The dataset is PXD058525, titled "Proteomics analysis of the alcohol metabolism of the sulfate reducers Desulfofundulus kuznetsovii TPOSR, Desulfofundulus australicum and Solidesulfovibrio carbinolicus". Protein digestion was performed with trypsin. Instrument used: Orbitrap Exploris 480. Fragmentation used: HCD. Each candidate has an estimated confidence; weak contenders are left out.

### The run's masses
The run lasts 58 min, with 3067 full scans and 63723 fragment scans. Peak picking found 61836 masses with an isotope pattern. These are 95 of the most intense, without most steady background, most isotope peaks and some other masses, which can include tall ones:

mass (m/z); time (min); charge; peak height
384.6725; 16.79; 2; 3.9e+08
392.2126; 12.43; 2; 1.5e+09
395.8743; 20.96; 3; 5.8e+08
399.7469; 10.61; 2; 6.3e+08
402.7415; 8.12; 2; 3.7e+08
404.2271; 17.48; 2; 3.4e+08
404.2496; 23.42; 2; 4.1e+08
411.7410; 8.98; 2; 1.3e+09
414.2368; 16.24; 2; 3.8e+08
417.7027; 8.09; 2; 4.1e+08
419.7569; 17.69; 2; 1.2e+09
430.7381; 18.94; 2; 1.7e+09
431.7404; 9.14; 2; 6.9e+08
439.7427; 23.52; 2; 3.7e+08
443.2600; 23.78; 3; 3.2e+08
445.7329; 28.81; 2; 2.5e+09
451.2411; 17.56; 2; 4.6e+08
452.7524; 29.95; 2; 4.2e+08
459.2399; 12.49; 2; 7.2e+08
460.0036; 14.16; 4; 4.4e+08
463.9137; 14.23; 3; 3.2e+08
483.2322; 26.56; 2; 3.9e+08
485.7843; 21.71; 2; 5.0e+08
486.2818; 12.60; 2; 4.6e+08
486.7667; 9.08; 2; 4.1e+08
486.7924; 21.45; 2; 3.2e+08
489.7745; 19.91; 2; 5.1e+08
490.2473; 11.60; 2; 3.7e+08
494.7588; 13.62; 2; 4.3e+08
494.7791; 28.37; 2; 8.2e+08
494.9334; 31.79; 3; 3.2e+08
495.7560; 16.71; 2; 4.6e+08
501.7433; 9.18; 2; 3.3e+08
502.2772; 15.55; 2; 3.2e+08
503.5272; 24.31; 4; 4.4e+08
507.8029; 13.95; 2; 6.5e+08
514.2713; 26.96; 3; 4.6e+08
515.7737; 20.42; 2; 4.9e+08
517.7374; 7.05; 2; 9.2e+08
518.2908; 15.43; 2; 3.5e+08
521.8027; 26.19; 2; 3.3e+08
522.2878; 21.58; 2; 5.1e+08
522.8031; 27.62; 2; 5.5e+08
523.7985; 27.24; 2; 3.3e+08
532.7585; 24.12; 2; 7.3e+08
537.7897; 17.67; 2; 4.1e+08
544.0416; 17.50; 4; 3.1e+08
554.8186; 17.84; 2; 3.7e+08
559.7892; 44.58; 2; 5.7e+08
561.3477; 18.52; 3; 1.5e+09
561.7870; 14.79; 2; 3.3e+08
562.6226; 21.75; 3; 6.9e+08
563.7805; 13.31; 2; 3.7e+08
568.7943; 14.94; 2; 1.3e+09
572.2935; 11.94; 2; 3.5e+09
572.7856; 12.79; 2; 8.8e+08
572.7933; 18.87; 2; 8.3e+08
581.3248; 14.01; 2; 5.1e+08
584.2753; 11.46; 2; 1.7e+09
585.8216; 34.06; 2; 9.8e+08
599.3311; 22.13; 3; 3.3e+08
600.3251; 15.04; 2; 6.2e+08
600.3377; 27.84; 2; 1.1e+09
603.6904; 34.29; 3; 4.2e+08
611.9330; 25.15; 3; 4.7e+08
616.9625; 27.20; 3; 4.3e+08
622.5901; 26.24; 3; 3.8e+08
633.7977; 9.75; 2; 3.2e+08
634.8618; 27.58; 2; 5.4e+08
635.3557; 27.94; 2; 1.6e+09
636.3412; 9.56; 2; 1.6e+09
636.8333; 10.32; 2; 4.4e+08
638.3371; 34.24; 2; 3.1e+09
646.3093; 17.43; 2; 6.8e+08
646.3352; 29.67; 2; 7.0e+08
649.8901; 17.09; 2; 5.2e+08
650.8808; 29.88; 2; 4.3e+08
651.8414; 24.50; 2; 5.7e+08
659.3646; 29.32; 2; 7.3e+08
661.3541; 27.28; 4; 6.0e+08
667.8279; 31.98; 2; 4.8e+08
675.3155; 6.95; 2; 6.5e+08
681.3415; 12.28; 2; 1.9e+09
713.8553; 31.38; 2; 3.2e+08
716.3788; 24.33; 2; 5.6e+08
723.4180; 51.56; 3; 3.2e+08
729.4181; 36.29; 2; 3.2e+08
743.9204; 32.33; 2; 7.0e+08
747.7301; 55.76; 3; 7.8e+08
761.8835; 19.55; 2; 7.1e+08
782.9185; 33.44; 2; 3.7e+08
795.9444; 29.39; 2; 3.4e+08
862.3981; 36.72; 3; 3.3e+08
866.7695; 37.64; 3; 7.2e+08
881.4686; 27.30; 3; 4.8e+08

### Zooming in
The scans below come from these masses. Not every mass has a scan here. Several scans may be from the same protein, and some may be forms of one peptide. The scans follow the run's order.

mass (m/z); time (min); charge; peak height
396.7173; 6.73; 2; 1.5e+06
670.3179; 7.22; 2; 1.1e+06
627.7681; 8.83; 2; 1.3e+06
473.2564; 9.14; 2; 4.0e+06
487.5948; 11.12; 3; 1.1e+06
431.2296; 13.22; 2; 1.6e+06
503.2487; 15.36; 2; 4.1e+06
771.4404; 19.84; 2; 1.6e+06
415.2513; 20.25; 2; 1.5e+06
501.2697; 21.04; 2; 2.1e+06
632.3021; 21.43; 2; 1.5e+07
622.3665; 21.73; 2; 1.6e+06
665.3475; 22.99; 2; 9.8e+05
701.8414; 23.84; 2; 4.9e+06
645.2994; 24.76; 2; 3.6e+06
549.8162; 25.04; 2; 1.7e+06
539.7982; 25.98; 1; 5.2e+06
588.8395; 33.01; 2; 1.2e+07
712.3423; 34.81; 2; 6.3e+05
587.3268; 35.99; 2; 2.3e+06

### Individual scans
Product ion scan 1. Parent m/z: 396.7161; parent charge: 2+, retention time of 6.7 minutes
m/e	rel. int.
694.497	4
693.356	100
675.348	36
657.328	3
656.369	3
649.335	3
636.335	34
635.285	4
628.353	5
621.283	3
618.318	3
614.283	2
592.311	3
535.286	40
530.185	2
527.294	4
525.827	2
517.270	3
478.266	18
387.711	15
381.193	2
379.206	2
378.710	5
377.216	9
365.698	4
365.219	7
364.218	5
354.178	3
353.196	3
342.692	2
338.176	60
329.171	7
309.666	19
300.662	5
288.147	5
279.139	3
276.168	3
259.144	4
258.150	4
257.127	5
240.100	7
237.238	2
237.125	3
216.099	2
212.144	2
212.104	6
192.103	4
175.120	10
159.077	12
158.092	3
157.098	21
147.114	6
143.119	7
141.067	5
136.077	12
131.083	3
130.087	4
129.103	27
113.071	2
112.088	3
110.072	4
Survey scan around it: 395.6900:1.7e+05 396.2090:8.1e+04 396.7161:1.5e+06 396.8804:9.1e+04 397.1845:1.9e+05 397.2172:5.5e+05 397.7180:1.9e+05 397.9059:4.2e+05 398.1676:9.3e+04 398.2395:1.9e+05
Ion assignments: y1 +R 175.120; y2 +T 276.168; y3 +T 377.216; y4 +T 478.266; y5 +G 535.286; y6 +T 636.335; y7 +G 693.356; b2 +VG 157.098; b3 +T 258.150; b7 618.318; y1-NH3 158.092; y2-NH3 259.144; y6-H2O(2+) 309.666; y7-H2O 675.348; y7-H2O(2+) 338.176; a2 129.103; prec-H2O(2+) 387.711; int GT-CO 131.083; int GT-H2O 141.067; int GT 159.077; int GTG 216.099; immonium R-NH3 112.088
Best candidate: VGTGTTTR [confident]

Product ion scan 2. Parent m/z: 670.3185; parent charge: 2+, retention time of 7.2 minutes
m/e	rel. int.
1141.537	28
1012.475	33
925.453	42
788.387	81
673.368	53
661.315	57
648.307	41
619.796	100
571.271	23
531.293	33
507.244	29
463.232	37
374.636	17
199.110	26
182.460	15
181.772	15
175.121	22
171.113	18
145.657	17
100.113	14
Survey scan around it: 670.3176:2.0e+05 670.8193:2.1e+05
Ion assignments: y1 +R 175.121; y5 531.293; y7 +AA 673.368; y8 +D 788.387; y9 +H 925.453; y9(2+) 463.232; y10 +S 1012.475; y11 +E 1141.537; y11(2+) 571.271; y12(2+) +P 619.796; b2 +TP 199.110; a2 171.113; prec-H2O(2+) 661.315
Best candidate: TPESHDAATSPAR [confident]

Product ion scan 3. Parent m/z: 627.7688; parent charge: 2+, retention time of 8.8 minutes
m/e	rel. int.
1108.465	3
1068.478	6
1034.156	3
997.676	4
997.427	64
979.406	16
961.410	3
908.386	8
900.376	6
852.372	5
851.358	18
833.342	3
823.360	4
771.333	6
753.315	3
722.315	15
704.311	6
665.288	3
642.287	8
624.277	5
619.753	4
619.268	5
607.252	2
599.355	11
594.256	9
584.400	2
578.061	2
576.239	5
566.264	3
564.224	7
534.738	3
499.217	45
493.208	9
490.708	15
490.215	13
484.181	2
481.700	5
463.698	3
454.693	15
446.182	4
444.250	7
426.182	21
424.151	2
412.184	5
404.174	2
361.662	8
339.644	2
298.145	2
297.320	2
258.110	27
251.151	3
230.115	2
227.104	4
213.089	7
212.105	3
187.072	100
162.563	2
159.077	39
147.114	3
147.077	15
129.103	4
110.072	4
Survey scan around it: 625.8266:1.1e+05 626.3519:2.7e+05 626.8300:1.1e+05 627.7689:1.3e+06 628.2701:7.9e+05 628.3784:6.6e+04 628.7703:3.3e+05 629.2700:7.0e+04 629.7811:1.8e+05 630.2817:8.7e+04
Ion assignments: y2 +GA 147.077; y4 +QE 404.174; y6 +HT 642.287; y7 +E 771.333; y8 +E 900.376; y9 +P 997.427; y9(2+) 499.217; y10 +A 1068.478; y10(2+) 534.738; b2 +DA 187.072; b3 +A 258.110; b8 851.358; b8(2+) 426.182; b9 +Q 979.406; b9(2+) 490.215; b10 +E 1108.465; y6-H2O 624.277; y7-H2O 753.315; y9-NH3(2+) 490.708; b8-H2O 833.342; b9-H2O 961.410; b9-NH3(2+) 481.700; a2 159.077; a3 230.115; a8 823.360; int PE 227.104; int PEEH 493.208; int PEEHT 594.256; int PEEHTQ 722.315; immonium H 110.072
Best candidate: DAAPEEHTQEGA [confident]

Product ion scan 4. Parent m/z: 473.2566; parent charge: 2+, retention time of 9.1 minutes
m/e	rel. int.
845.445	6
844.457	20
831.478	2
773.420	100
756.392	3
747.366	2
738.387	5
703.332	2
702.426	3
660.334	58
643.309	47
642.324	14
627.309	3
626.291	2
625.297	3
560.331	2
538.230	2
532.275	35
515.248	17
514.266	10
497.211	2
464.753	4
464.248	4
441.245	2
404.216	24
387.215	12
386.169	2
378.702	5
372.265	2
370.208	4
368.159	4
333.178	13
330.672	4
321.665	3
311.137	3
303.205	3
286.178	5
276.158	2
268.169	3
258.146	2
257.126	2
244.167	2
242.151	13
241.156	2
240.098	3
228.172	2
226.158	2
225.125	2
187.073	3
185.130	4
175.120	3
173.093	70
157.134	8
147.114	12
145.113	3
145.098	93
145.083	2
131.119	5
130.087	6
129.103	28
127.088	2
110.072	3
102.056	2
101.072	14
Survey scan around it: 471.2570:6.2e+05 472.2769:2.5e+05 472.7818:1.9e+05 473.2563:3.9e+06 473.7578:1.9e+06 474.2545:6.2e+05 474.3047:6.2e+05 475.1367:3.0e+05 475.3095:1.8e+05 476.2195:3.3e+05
Ion assignments: y1 +K 147.114; y2 +E 276.158; y3 +G 333.178; y4 +A 404.216; y5 +Q 532.275; y6 +Q 660.334; y6(2+) 330.672; y7 +L 773.420; y7(2+) 387.215; y8 +A 844.457; b2 +TA 173.093; b3 +L 286.178; y1-H2O 129.103; y1-NH3 130.087; y2-H2O 258.146; y5-H2O 514.266; y5-NH3 515.248; y6-H2O 642.324; y6-NH3 643.309; y6-H2O(2+) 321.665; y7-NH3 756.392; y7-NH3(2+) 378.702; b3-H2O 268.169; a2 145.098; prec-H2O(2+) 464.248; int AL-CO 157.134; int AL 185.130; int GE 187.073; int LQ 242.151; int QQ 257.126; int LQQ 370.208; int QAGE 386.169; int ALQQ 441.245; immonium Q 101.072; immonium E 102.056; prec-H2O(2+) isotope 464.753
Best candidate: TALQQAGEK [confident]

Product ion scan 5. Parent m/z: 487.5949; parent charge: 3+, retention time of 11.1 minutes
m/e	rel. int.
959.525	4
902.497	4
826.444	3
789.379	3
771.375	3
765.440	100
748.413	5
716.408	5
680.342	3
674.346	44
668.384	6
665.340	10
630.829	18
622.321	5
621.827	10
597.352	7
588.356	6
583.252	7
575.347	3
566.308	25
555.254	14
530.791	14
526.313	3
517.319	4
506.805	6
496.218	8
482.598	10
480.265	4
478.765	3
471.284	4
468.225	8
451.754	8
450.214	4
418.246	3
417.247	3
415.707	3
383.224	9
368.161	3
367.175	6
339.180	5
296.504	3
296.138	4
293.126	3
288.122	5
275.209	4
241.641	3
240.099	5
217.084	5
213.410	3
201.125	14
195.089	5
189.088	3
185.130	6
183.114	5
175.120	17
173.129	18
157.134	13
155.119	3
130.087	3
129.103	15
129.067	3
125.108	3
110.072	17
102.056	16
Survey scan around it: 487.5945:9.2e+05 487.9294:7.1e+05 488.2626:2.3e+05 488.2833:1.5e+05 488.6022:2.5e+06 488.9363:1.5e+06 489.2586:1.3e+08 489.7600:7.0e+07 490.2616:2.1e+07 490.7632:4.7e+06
Ion assignments: y1 +R 175.120; y4 +TLH 526.313; y5 +A 597.352; y6 +A 668.384; y7 +P 765.440; y7(2+) 383.224; y8 +H 902.497; y8(2+) 451.754; y9 +G 959.525; y9(2+) 480.265; y10(2+) +T 530.791; y11(2+) +A 566.308; y12(2+) +E 630.829; y13(2+) +S 674.346; b2 +LS 201.125; y7-NH3 748.413; y12-H2O(2+) 621.827; y12-NH3(2+) 622.321; y13-H2O(2+) 665.340; b2-H2O 183.114; a2 173.129; int SE-CO 189.088; int GH 195.089; int SE 217.084; int SEA 288.122; int TGH 296.138; int ATGH 367.175; immonium E 102.056; immonium H 110.072
Best candidate: LSEATGHPAATLHR [confident]

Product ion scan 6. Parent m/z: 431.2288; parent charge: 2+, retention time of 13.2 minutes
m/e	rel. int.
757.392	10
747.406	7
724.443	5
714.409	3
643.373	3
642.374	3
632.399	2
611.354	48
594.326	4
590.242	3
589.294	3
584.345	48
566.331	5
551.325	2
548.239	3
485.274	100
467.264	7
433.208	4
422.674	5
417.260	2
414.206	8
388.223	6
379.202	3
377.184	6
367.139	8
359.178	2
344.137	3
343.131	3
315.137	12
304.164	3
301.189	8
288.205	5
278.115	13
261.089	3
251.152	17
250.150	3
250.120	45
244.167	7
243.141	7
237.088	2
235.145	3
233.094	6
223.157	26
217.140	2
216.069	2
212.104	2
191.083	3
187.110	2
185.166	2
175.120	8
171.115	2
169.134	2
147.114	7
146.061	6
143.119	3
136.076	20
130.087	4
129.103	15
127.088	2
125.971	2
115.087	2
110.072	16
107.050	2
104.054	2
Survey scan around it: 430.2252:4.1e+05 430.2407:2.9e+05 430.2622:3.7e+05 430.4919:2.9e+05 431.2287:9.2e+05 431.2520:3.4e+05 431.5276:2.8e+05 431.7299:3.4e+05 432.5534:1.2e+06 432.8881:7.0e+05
Ion assignments: y1 +K 147.114; y2 +P 244.167; y3 +G 301.189; y4 +S 388.223; y5 +P 485.274; y5(2+) 243.141; y6 +V 584.345; y7 +Y 747.406; b2 +NY 278.115; b3 +V 377.184; y1-H2O 129.103; y1-NH3 130.087; y5-H2O 467.264; y6-H2O 566.331; b2-NH3 261.089; b3-H2O 359.178; a2 250.120; immonium Y 136.076
Best candidate: NYVPSGPK [confident]

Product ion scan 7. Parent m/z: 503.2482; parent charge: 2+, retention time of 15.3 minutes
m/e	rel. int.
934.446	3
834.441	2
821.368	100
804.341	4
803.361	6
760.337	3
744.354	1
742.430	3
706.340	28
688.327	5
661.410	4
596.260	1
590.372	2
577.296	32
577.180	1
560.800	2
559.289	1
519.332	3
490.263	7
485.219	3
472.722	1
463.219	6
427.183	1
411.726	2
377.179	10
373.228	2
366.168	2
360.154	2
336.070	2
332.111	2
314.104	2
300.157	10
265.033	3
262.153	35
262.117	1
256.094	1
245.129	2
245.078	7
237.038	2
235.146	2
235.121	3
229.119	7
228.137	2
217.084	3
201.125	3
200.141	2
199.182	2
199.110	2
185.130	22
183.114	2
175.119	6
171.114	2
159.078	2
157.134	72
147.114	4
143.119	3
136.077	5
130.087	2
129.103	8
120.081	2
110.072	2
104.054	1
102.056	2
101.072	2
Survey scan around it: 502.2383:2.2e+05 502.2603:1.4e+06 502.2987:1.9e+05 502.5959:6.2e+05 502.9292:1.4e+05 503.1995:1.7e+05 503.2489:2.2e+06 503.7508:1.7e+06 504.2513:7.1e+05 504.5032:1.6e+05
Ion assignments: y1 +R 175.119; y2 +S 262.153; y3 +D 377.179; y4 +I 490.263; y5 +S 577.296; y6 +E 706.340; y7 +D 821.368; y8 +L 934.446; b2 +AL 185.130; b3 +D 300.157; y2-NH3 245.129; y3-NH3 360.154; y5-H2O 559.289; y6-H2O 688.327; y7-H2O 803.361; y7-NH3 804.341; a2 157.134; int SI-H2O 183.114; int SI 201.125; int ES 217.084; int LD 229.119; int DE 245.078; int DES 332.111; immonium E 102.056
Best candidate: ALDESIDSR [confident]

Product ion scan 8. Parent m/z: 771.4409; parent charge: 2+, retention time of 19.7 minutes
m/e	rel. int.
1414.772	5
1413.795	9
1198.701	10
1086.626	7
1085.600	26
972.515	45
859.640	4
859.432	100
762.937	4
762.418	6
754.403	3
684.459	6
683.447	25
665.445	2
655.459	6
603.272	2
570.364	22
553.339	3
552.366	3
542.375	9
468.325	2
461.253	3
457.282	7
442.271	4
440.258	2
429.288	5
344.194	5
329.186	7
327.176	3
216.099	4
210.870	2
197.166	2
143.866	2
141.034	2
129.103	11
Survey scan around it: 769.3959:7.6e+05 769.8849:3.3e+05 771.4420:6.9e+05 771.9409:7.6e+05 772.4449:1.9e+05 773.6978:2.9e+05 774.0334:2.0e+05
Ion assignments: y5 461.253; y9 859.432; y10 +I 972.515; y11 +I 1085.600; y12 +L 1198.701; y14 +SQ 1413.795; b3 +KSQ 344.194; b4 +L 457.282; b5 +I 570.364; b6 +I 683.447; b4-NH3 440.258; b5-NH3 553.339; b6-H2O 665.445; a4 429.288; prec-NH3(2+) 762.937; int SQ 216.099; int SQL 329.186; int SQLI 442.271
Best candidate: KSQLIIPATEASAGR [probable]

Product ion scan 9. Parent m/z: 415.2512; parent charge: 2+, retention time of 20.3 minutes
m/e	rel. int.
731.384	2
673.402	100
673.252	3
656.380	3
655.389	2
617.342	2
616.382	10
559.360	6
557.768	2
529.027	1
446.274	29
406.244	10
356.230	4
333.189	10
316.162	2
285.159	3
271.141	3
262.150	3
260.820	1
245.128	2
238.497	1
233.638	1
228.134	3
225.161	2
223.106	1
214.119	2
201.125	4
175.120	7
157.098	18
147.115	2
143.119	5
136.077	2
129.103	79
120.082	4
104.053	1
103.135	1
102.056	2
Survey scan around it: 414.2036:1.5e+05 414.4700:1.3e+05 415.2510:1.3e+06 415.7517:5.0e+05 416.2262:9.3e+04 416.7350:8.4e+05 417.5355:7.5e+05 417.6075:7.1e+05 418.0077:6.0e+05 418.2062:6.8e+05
Ion assignments: y1 +R 175.120; y2 +S 262.150; y3 +A 333.189; y4 +L 446.274; y5 +I 559.360; y6 +G 616.382; y7 +G 673.402; b2 +GV 157.098; b3 +G 214.119; b4 +G 271.141; y2-NH3 245.128; y3-NH3 316.162; y7-NH3 656.380; a2 129.103; prec-H2O(2+) 406.244; int GGI 228.134
Best candidate: GVGGILASR [confident]

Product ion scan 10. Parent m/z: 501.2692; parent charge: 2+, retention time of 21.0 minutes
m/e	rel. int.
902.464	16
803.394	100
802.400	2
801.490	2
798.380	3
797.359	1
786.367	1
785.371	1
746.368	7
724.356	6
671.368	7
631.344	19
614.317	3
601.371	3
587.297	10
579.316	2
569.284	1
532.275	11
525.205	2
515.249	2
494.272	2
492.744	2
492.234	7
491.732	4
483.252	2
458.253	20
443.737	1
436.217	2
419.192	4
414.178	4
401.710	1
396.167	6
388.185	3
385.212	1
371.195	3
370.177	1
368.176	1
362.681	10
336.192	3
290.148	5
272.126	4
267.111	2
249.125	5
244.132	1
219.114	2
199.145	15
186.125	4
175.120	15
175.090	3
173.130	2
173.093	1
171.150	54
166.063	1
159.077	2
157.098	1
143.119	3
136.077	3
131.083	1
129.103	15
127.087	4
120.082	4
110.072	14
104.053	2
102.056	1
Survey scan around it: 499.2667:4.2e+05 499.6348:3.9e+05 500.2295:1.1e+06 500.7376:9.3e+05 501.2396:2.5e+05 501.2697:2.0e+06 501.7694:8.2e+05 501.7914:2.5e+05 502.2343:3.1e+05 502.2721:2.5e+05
Ion assignments: y1 +R 175.120; y2 +D 290.148; y3 +E 419.192; y4 +L 532.275; y5 +V 631.344; y6 +D 746.368; y7 +G 803.394; y8 +V 902.464; b2 +VV 199.145; b4 +GD 371.195; y4-NH3 515.249; y5-NH3 614.317; y7-NH3 786.367; a2 171.150; int VG-CO 129.103; int VG 157.098; int VGD 272.126; int GDVL 385.212; immonium E 102.056
Best candidate: VVGDVLEDR [confident]

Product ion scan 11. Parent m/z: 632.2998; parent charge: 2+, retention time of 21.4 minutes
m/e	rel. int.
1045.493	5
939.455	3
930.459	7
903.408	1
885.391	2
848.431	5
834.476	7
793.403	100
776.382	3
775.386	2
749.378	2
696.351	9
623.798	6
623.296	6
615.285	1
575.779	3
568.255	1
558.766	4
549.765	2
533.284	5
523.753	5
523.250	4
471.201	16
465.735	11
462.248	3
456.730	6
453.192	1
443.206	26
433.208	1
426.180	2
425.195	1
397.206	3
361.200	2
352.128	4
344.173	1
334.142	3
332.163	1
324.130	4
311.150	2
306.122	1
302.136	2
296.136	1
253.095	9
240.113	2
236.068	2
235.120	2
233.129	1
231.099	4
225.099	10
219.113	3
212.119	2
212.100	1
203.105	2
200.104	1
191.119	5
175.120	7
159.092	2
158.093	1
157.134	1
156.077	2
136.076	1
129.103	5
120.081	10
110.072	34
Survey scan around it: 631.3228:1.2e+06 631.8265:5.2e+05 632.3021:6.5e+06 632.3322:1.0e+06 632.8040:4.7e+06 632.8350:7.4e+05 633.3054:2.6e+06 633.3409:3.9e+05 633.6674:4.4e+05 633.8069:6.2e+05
Ion assignments: y1 +R 175.120; y2 +W 361.200; y3 +T 462.248; y4 +A 533.284; y5 +Y 696.351; y6 +P 793.403; y6(2+) 397.206; y7 +H 930.459; y7(2+) 465.735; y8 +D 1045.493; y8(2+) 523.250; y9(2+) +A 558.766; b2 +FA 219.113; b3 +D 334.142; b4 +H 471.201; b5 +P 568.255; b8 +YAT 903.408; y1-NH3 158.093; y2-NH3 344.173; y6-H2O 775.386; y6-NH3 776.382; y7-H2O(2+) 456.730; y9-H2O(2+) 549.765; b4-H2O 453.192; b8-H2O 885.391; b8-H2O(2+) 443.206; a2 191.119; prec-H2O(2+) 623.296; int DH-CO 225.099; int HP 235.120; int DH 253.095; int ADH 324.130; int PYA 332.163; int PYAT 433.208; immonium H 110.072; immonium F 120.081; immonium Y 136.076; immonium W 159.092; y8(2+) isotope 523.753; prec-H2O(2+) isotope 623.798
Best candidate: FADHPYATWR [confident]

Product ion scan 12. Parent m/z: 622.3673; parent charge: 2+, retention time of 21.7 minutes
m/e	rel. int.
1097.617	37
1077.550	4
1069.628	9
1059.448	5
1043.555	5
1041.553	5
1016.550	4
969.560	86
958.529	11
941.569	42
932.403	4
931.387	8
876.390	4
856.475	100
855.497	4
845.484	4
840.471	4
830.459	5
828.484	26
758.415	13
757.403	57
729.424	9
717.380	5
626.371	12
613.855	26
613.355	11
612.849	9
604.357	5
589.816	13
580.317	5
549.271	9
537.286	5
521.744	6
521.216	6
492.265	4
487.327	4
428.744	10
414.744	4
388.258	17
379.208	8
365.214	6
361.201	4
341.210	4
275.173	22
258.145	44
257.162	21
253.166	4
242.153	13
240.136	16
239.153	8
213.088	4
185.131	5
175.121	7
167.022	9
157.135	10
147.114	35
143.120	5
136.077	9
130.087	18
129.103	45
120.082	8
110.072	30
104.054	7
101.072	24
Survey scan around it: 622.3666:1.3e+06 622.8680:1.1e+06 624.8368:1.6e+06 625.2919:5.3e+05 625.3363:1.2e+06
Ion assignments: y1 +K 147.114; y2 +Q 275.173; y3 +I 388.258; y4 +V 487.327; y7 +LNM 845.484; b5 626.371; b6 +M 757.403; b6(2+) 379.208; b7 +V 856.475; b7(2+) 428.744; b8 +I 969.560; b9 +Q 1097.617; y1-H2O 129.103; y1-NH3 130.087; y2-H2O 257.162; y2-NH3 258.145; y7-NH3(2+) 414.744; b2-NH3 253.166; a7 828.484; a8 941.569; a9 1069.628; prec-H2O(2+) 613.355; prec-NH3(2+) 613.855; int IQ 242.153; immonium Q 101.072; immonium M 104.054
Best candidate: LRELNMVIQK [confident]

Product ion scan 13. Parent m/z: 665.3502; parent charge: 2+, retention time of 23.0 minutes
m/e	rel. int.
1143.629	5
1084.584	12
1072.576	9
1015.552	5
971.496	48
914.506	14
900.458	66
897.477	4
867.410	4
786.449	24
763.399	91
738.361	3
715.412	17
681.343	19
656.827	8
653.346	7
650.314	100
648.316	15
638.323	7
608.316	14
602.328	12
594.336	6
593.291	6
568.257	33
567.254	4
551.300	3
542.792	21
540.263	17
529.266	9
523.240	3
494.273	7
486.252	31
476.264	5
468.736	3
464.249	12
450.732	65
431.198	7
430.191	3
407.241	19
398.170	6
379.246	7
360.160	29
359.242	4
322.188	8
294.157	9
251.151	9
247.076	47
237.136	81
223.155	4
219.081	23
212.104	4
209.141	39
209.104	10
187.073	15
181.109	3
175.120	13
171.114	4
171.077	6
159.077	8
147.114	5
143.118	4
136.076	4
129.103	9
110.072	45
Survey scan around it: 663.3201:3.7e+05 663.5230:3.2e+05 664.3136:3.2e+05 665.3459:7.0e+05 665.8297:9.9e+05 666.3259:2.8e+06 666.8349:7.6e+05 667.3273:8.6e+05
Ion assignments: y1 +R 175.120; y3 +AL 359.242; y5 +NE 602.328; y6 +L 715.412; y7 +A 786.449; y8 +Q 914.506; y9 +T 1015.552; y10 +G 1072.576; y11 +A 1143.629; b2 +GE 187.073; y8-NH3 897.477; b5-H2O 398.170; a2 159.077; prec-NH3(2+) 656.827
Best candidate: GEAGTQALNEALR [probable]
Probable co-eluting peptide: DMLAHLGETTSR, 2+, precursor 665.83. Ions: b2 247.076; b3 360.160; b4 431.198; y4 464.249; b5 568.257; y5 593.291; y6 650.314; b6 681.343; b7 738.361; y7 763.399; b8 867.410; y8 900.458; y9 971.496; y10 1084.584

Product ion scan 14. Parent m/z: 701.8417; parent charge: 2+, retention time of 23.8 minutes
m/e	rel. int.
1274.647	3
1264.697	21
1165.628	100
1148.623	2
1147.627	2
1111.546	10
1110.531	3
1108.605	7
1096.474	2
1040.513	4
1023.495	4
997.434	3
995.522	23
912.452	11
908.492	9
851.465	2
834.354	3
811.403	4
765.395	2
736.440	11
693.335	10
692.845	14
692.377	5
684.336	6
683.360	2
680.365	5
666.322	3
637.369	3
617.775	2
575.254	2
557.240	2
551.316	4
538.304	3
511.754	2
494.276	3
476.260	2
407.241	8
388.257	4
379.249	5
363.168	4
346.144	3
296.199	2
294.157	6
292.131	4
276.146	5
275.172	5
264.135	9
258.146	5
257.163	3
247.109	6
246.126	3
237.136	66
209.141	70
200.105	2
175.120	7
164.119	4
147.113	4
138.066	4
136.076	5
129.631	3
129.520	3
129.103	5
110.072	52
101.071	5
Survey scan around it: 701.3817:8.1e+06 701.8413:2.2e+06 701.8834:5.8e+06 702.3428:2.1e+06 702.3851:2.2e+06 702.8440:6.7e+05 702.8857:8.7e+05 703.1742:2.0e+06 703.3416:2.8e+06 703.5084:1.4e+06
Ion assignments: y1 +K 147.113; y2 +Q 275.172; y3 +L 388.257; y4 +Y 551.316; y5 +E 680.365; y6 +M 811.403; y7 +T 912.452; y8 +Q 1040.513; y9 +A 1111.546; b2 +QY 292.131; b3 +A 363.168; y1-H2O 129.103; y2-H2O 257.163; y2-NH3 258.146; y8-NH3 1023.495; y8-H2O(2+) 511.754; b3-NH3 346.144; b5-NH3 575.254; b7-H2O 834.354; a1 101.071; a2 264.135; immonium Y 136.076
Best candidate: QYAQTMEYLQK [confident]
Probable co-eluting peptide: HVGLSGDVVYTVR, 2+, precursor 701.38. Ions: y1 175.120; b2 237.136; b3 294.157; b4 407.241; b5 494.276; y4 538.304; y5 637.369; b7 666.322; y6 736.440; b8 765.395; y7 851.465; y8 908.492; y9 995.522; y10 1108.605; y11 1165.628; y12 1264.697

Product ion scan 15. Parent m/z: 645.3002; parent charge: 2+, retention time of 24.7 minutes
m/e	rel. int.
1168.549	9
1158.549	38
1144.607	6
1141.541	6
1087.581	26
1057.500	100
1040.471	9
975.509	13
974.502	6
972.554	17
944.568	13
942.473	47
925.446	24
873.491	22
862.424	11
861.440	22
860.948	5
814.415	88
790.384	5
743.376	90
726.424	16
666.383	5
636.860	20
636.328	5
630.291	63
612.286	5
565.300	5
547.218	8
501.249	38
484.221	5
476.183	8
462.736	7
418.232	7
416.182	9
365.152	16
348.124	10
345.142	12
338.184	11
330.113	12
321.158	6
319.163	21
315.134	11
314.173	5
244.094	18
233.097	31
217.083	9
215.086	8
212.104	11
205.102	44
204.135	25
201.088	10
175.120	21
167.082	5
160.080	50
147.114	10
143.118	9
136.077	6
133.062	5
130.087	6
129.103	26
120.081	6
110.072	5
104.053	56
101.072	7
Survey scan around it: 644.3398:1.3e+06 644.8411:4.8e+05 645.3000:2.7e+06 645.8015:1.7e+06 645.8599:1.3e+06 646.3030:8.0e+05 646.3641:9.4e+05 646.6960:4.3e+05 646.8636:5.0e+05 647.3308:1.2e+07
Ion assignments: y1 +R 175.120; y2 +Y 338.184; y3 +Y 501.249; y4 +E 630.291; y5 +L 743.376; y6 +A 814.415; y7 +Q 942.473; y8 +D 1057.500; y9 +T 1158.549; b2 +MT 233.097; b3 +D 348.124; b4 +Q 476.183; b5 +A 547.218; y2-NH3 321.158; y3-NH3 484.221; y4-H2O 612.286; y7-NH3 925.446; y7-H2O(2+) 462.736; y8-NH3 1040.471; b2-H2O 215.086; b3-H2O 330.113; a2 205.102; int TD 217.083; int DQ 244.094; int ALE 314.173; int DQA 315.134; int TDQ 345.142; int TDQA 416.182; immonium Q 101.072; immonium M 104.053; immonium Y 136.077
Best candidate: MTDQALEYYR [confident]

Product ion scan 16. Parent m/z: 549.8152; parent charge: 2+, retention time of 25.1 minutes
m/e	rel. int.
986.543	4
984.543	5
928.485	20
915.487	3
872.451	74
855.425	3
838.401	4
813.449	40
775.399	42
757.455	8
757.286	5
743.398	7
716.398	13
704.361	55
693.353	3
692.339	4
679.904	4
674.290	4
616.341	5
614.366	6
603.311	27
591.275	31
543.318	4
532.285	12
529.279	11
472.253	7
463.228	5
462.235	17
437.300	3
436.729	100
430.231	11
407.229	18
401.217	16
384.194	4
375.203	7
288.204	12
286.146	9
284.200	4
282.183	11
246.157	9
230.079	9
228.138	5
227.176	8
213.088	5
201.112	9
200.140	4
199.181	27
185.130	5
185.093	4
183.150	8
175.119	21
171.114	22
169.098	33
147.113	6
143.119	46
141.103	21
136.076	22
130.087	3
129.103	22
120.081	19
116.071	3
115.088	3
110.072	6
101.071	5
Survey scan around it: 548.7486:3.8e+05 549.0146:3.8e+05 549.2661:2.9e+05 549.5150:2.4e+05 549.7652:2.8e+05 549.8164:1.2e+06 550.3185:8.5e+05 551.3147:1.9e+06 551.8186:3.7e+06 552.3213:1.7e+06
Ion assignments: y1 +R 175.119; y2 +A 246.157; y3 +E 375.203; y4 +S 462.235; y5 +E 591.275; y6 +L 704.361; y7 +A 775.399; y8 +P 872.451; y8(2+) 436.729; b2 +LL 227.176; y8-NH3 855.425; a2 199.181; int PA-CO 141.103; int PA 169.098; int AL 185.130; int LPA 282.183
Best candidate: LLPALESEAR [confident]

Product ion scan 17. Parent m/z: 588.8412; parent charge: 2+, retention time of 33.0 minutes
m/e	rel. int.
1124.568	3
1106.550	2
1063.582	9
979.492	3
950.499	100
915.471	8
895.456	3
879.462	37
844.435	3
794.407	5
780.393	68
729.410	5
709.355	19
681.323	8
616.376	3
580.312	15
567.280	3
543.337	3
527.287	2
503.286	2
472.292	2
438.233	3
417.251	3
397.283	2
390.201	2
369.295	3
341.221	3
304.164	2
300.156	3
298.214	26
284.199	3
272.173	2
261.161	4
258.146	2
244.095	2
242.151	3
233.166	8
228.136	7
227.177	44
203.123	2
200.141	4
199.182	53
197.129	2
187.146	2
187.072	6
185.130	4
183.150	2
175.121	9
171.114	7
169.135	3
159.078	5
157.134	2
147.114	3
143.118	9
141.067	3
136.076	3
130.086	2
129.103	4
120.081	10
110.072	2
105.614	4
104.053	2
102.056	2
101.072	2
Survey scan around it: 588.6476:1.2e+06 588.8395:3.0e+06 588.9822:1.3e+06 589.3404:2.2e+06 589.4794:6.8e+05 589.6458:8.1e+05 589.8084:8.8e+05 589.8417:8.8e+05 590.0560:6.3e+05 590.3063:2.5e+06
Ion assignments: y1 +R 175.121; y2 +E 304.164; y3 +I 417.251; y4 +Y 580.312; y5 +E 709.355; y6 +A 780.393; y7 +V 879.462; y8 +A 950.499; y9 +L 1063.582; b2 +LL 227.177; b3 +A 298.214; b4 +V 397.283; a2 199.182; int AV-CO 143.118; int LA-CO 157.134; int AV 171.114; int LA 185.130; int AVA 242.151; int LAV 284.199; int VAE 300.156; immonium E 102.056; immonium Y 136.076
Best candidate: LLAVAEYIER [confident]

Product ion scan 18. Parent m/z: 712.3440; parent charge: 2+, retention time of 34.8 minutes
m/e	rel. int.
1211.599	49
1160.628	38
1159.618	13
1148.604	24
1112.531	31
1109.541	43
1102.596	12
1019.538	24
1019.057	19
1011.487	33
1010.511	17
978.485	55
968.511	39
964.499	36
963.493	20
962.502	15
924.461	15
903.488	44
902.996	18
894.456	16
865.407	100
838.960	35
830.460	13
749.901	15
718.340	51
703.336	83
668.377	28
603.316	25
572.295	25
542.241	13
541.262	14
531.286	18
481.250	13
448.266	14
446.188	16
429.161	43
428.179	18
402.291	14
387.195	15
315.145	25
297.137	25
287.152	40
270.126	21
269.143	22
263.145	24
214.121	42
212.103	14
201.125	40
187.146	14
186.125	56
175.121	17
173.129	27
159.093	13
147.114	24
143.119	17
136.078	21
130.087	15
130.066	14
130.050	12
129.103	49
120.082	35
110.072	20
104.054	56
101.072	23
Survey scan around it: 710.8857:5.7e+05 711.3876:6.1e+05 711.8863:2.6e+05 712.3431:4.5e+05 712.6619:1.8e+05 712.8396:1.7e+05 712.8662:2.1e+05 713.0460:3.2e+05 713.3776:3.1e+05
Ion assignments: y1 +K 147.114; y5 603.316; y6 +D 718.340; y7 +F 865.407; y8 +L 978.485; y9 +M 1109.541; b2 +QW 315.145; b3 +M 446.188; y1-H2O 129.103; y1-NH3 130.087; y3-NH3 387.195; b2-H2O 297.137; b3-H2O 428.179; b3-NH3 429.161; b4-H2O 541.262; b4-NH3 542.241; a1 101.072; a2 287.152; prec-H2O(2+) 703.336; immonium M 104.054; immonium F 120.082; immonium W 159.093
Best candidate: QWMLFDAQQEK [confident]

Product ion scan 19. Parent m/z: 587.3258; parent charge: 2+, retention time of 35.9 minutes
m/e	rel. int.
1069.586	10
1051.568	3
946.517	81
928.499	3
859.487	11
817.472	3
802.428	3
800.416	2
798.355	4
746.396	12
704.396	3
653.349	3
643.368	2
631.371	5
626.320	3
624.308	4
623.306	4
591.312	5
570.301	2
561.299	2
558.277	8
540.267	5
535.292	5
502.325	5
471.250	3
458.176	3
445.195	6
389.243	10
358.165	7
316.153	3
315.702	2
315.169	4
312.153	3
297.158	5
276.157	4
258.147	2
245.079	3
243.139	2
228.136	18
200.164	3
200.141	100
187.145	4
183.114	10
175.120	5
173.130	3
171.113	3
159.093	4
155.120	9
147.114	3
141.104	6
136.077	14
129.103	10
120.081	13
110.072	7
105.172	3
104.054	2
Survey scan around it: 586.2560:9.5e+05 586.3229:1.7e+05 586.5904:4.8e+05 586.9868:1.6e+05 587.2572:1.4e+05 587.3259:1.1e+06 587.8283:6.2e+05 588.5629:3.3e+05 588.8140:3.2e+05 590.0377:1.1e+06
Ion assignments: y1 +K 147.114; y2 +E 276.157; y3 +L 389.243; y4 +L 502.325; y5 +E 631.371; y6 +D 746.396; y7 +L 859.487; y8 +S 946.517; b2 +NI 228.136; b3 +S 315.169; y1-H2O 129.103; y2-H2O 258.147; y8-H2O 928.499; b3-H2O 297.158; a2 200.141; int DE 245.079; int SLD 316.153; int LDE 358.165; int SLDE 445.195; int LDEL 471.250
Best candidate: NISLDELLEK [confident]

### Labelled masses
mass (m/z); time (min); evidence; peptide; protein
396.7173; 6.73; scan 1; VGTGTTTR; Uncharacterized protein (A0A4V0YQL5)
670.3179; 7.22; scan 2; TPESHDAATSPAR; Uncharacterized protein (A0A4V0YQL5)
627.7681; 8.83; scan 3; DAAPEEHTQEGA; cas8c
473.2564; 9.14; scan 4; TALQQAGEK; cas8c
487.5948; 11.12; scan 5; LSEATGHPAATLHR; ATP-dependent RecD-like DNA helicase (A0A4P6HP32)
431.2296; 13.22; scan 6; NYVPSGPK; Uncharacterized protein (A0A4V0YQL5)
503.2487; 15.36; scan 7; ALDESIDSR; cas8c
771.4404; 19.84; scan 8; KSQLIIPATEASAGR; cas8c
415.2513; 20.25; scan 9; GVGGILASR; ATP-dependent RecD-like DNA helicase (A0A4P6HP32)
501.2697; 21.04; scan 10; VVGDVLEDR; cas8c
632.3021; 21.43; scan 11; FADHPYATWR; cas8c
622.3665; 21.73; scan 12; LRELNMVIQK; Uncharacterized protein (A0A4V0YQL5)
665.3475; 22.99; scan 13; GEAGTQALNEALR; ATP-dependent RecD-like DNA helicase (A0A4P6HP32)
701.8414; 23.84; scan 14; QYAQTMEYLQK; Uncharacterized protein (A0A4V0YQL5)
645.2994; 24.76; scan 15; MTDQALEYYR; Uncharacterized protein (A0A4V0YQL5)
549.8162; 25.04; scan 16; LLPALESEAR; ATP-dependent RecD-like DNA helicase (A0A4P6HP32)
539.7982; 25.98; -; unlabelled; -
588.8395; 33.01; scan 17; LLAVAEYIER; cas8c
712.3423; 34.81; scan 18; QWMLFDAQQEK; cas8c
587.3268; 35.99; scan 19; NISLDELLEK; Uncharacterized protein (A0A4V0YQL5)

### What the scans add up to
- Scans 1, 2, 6, 12, 14, 15 and 19: 7 peptides of Uncharacterized protein (C3Y92_05480, A0A4V0YQL5, Solidesulfovibrio carbinolicus). These scans cover residues 5-17, 32-39, 65-72, 74-83, 99-108, 189-198 and 223-233 of its 296 residues.
- Scans 3, 4, 7, 8, 10, 11, 17 and 18: 8 peptides of Type I-C CRISPR-associated protein Cas8c/Csd1 (cas8c, A0A4P6HIV2, Solidesulfovibrio carbinolicus). These scans cover residues 67-81, 199-207, 217-227, 538-546, 553-571, 583-592 and 661-672 of its 672 residues.
- Scans 5, 9, 13 and 16: 4 peptides of ATP-dependent RecD-like DNA helicase (C3Y92_11660, A0A4P6HP32, Solidesulfovibrio carbinolicus). These scans cover residues 93-101, 314-323, 384-397 and 559-571 of its 724 residues.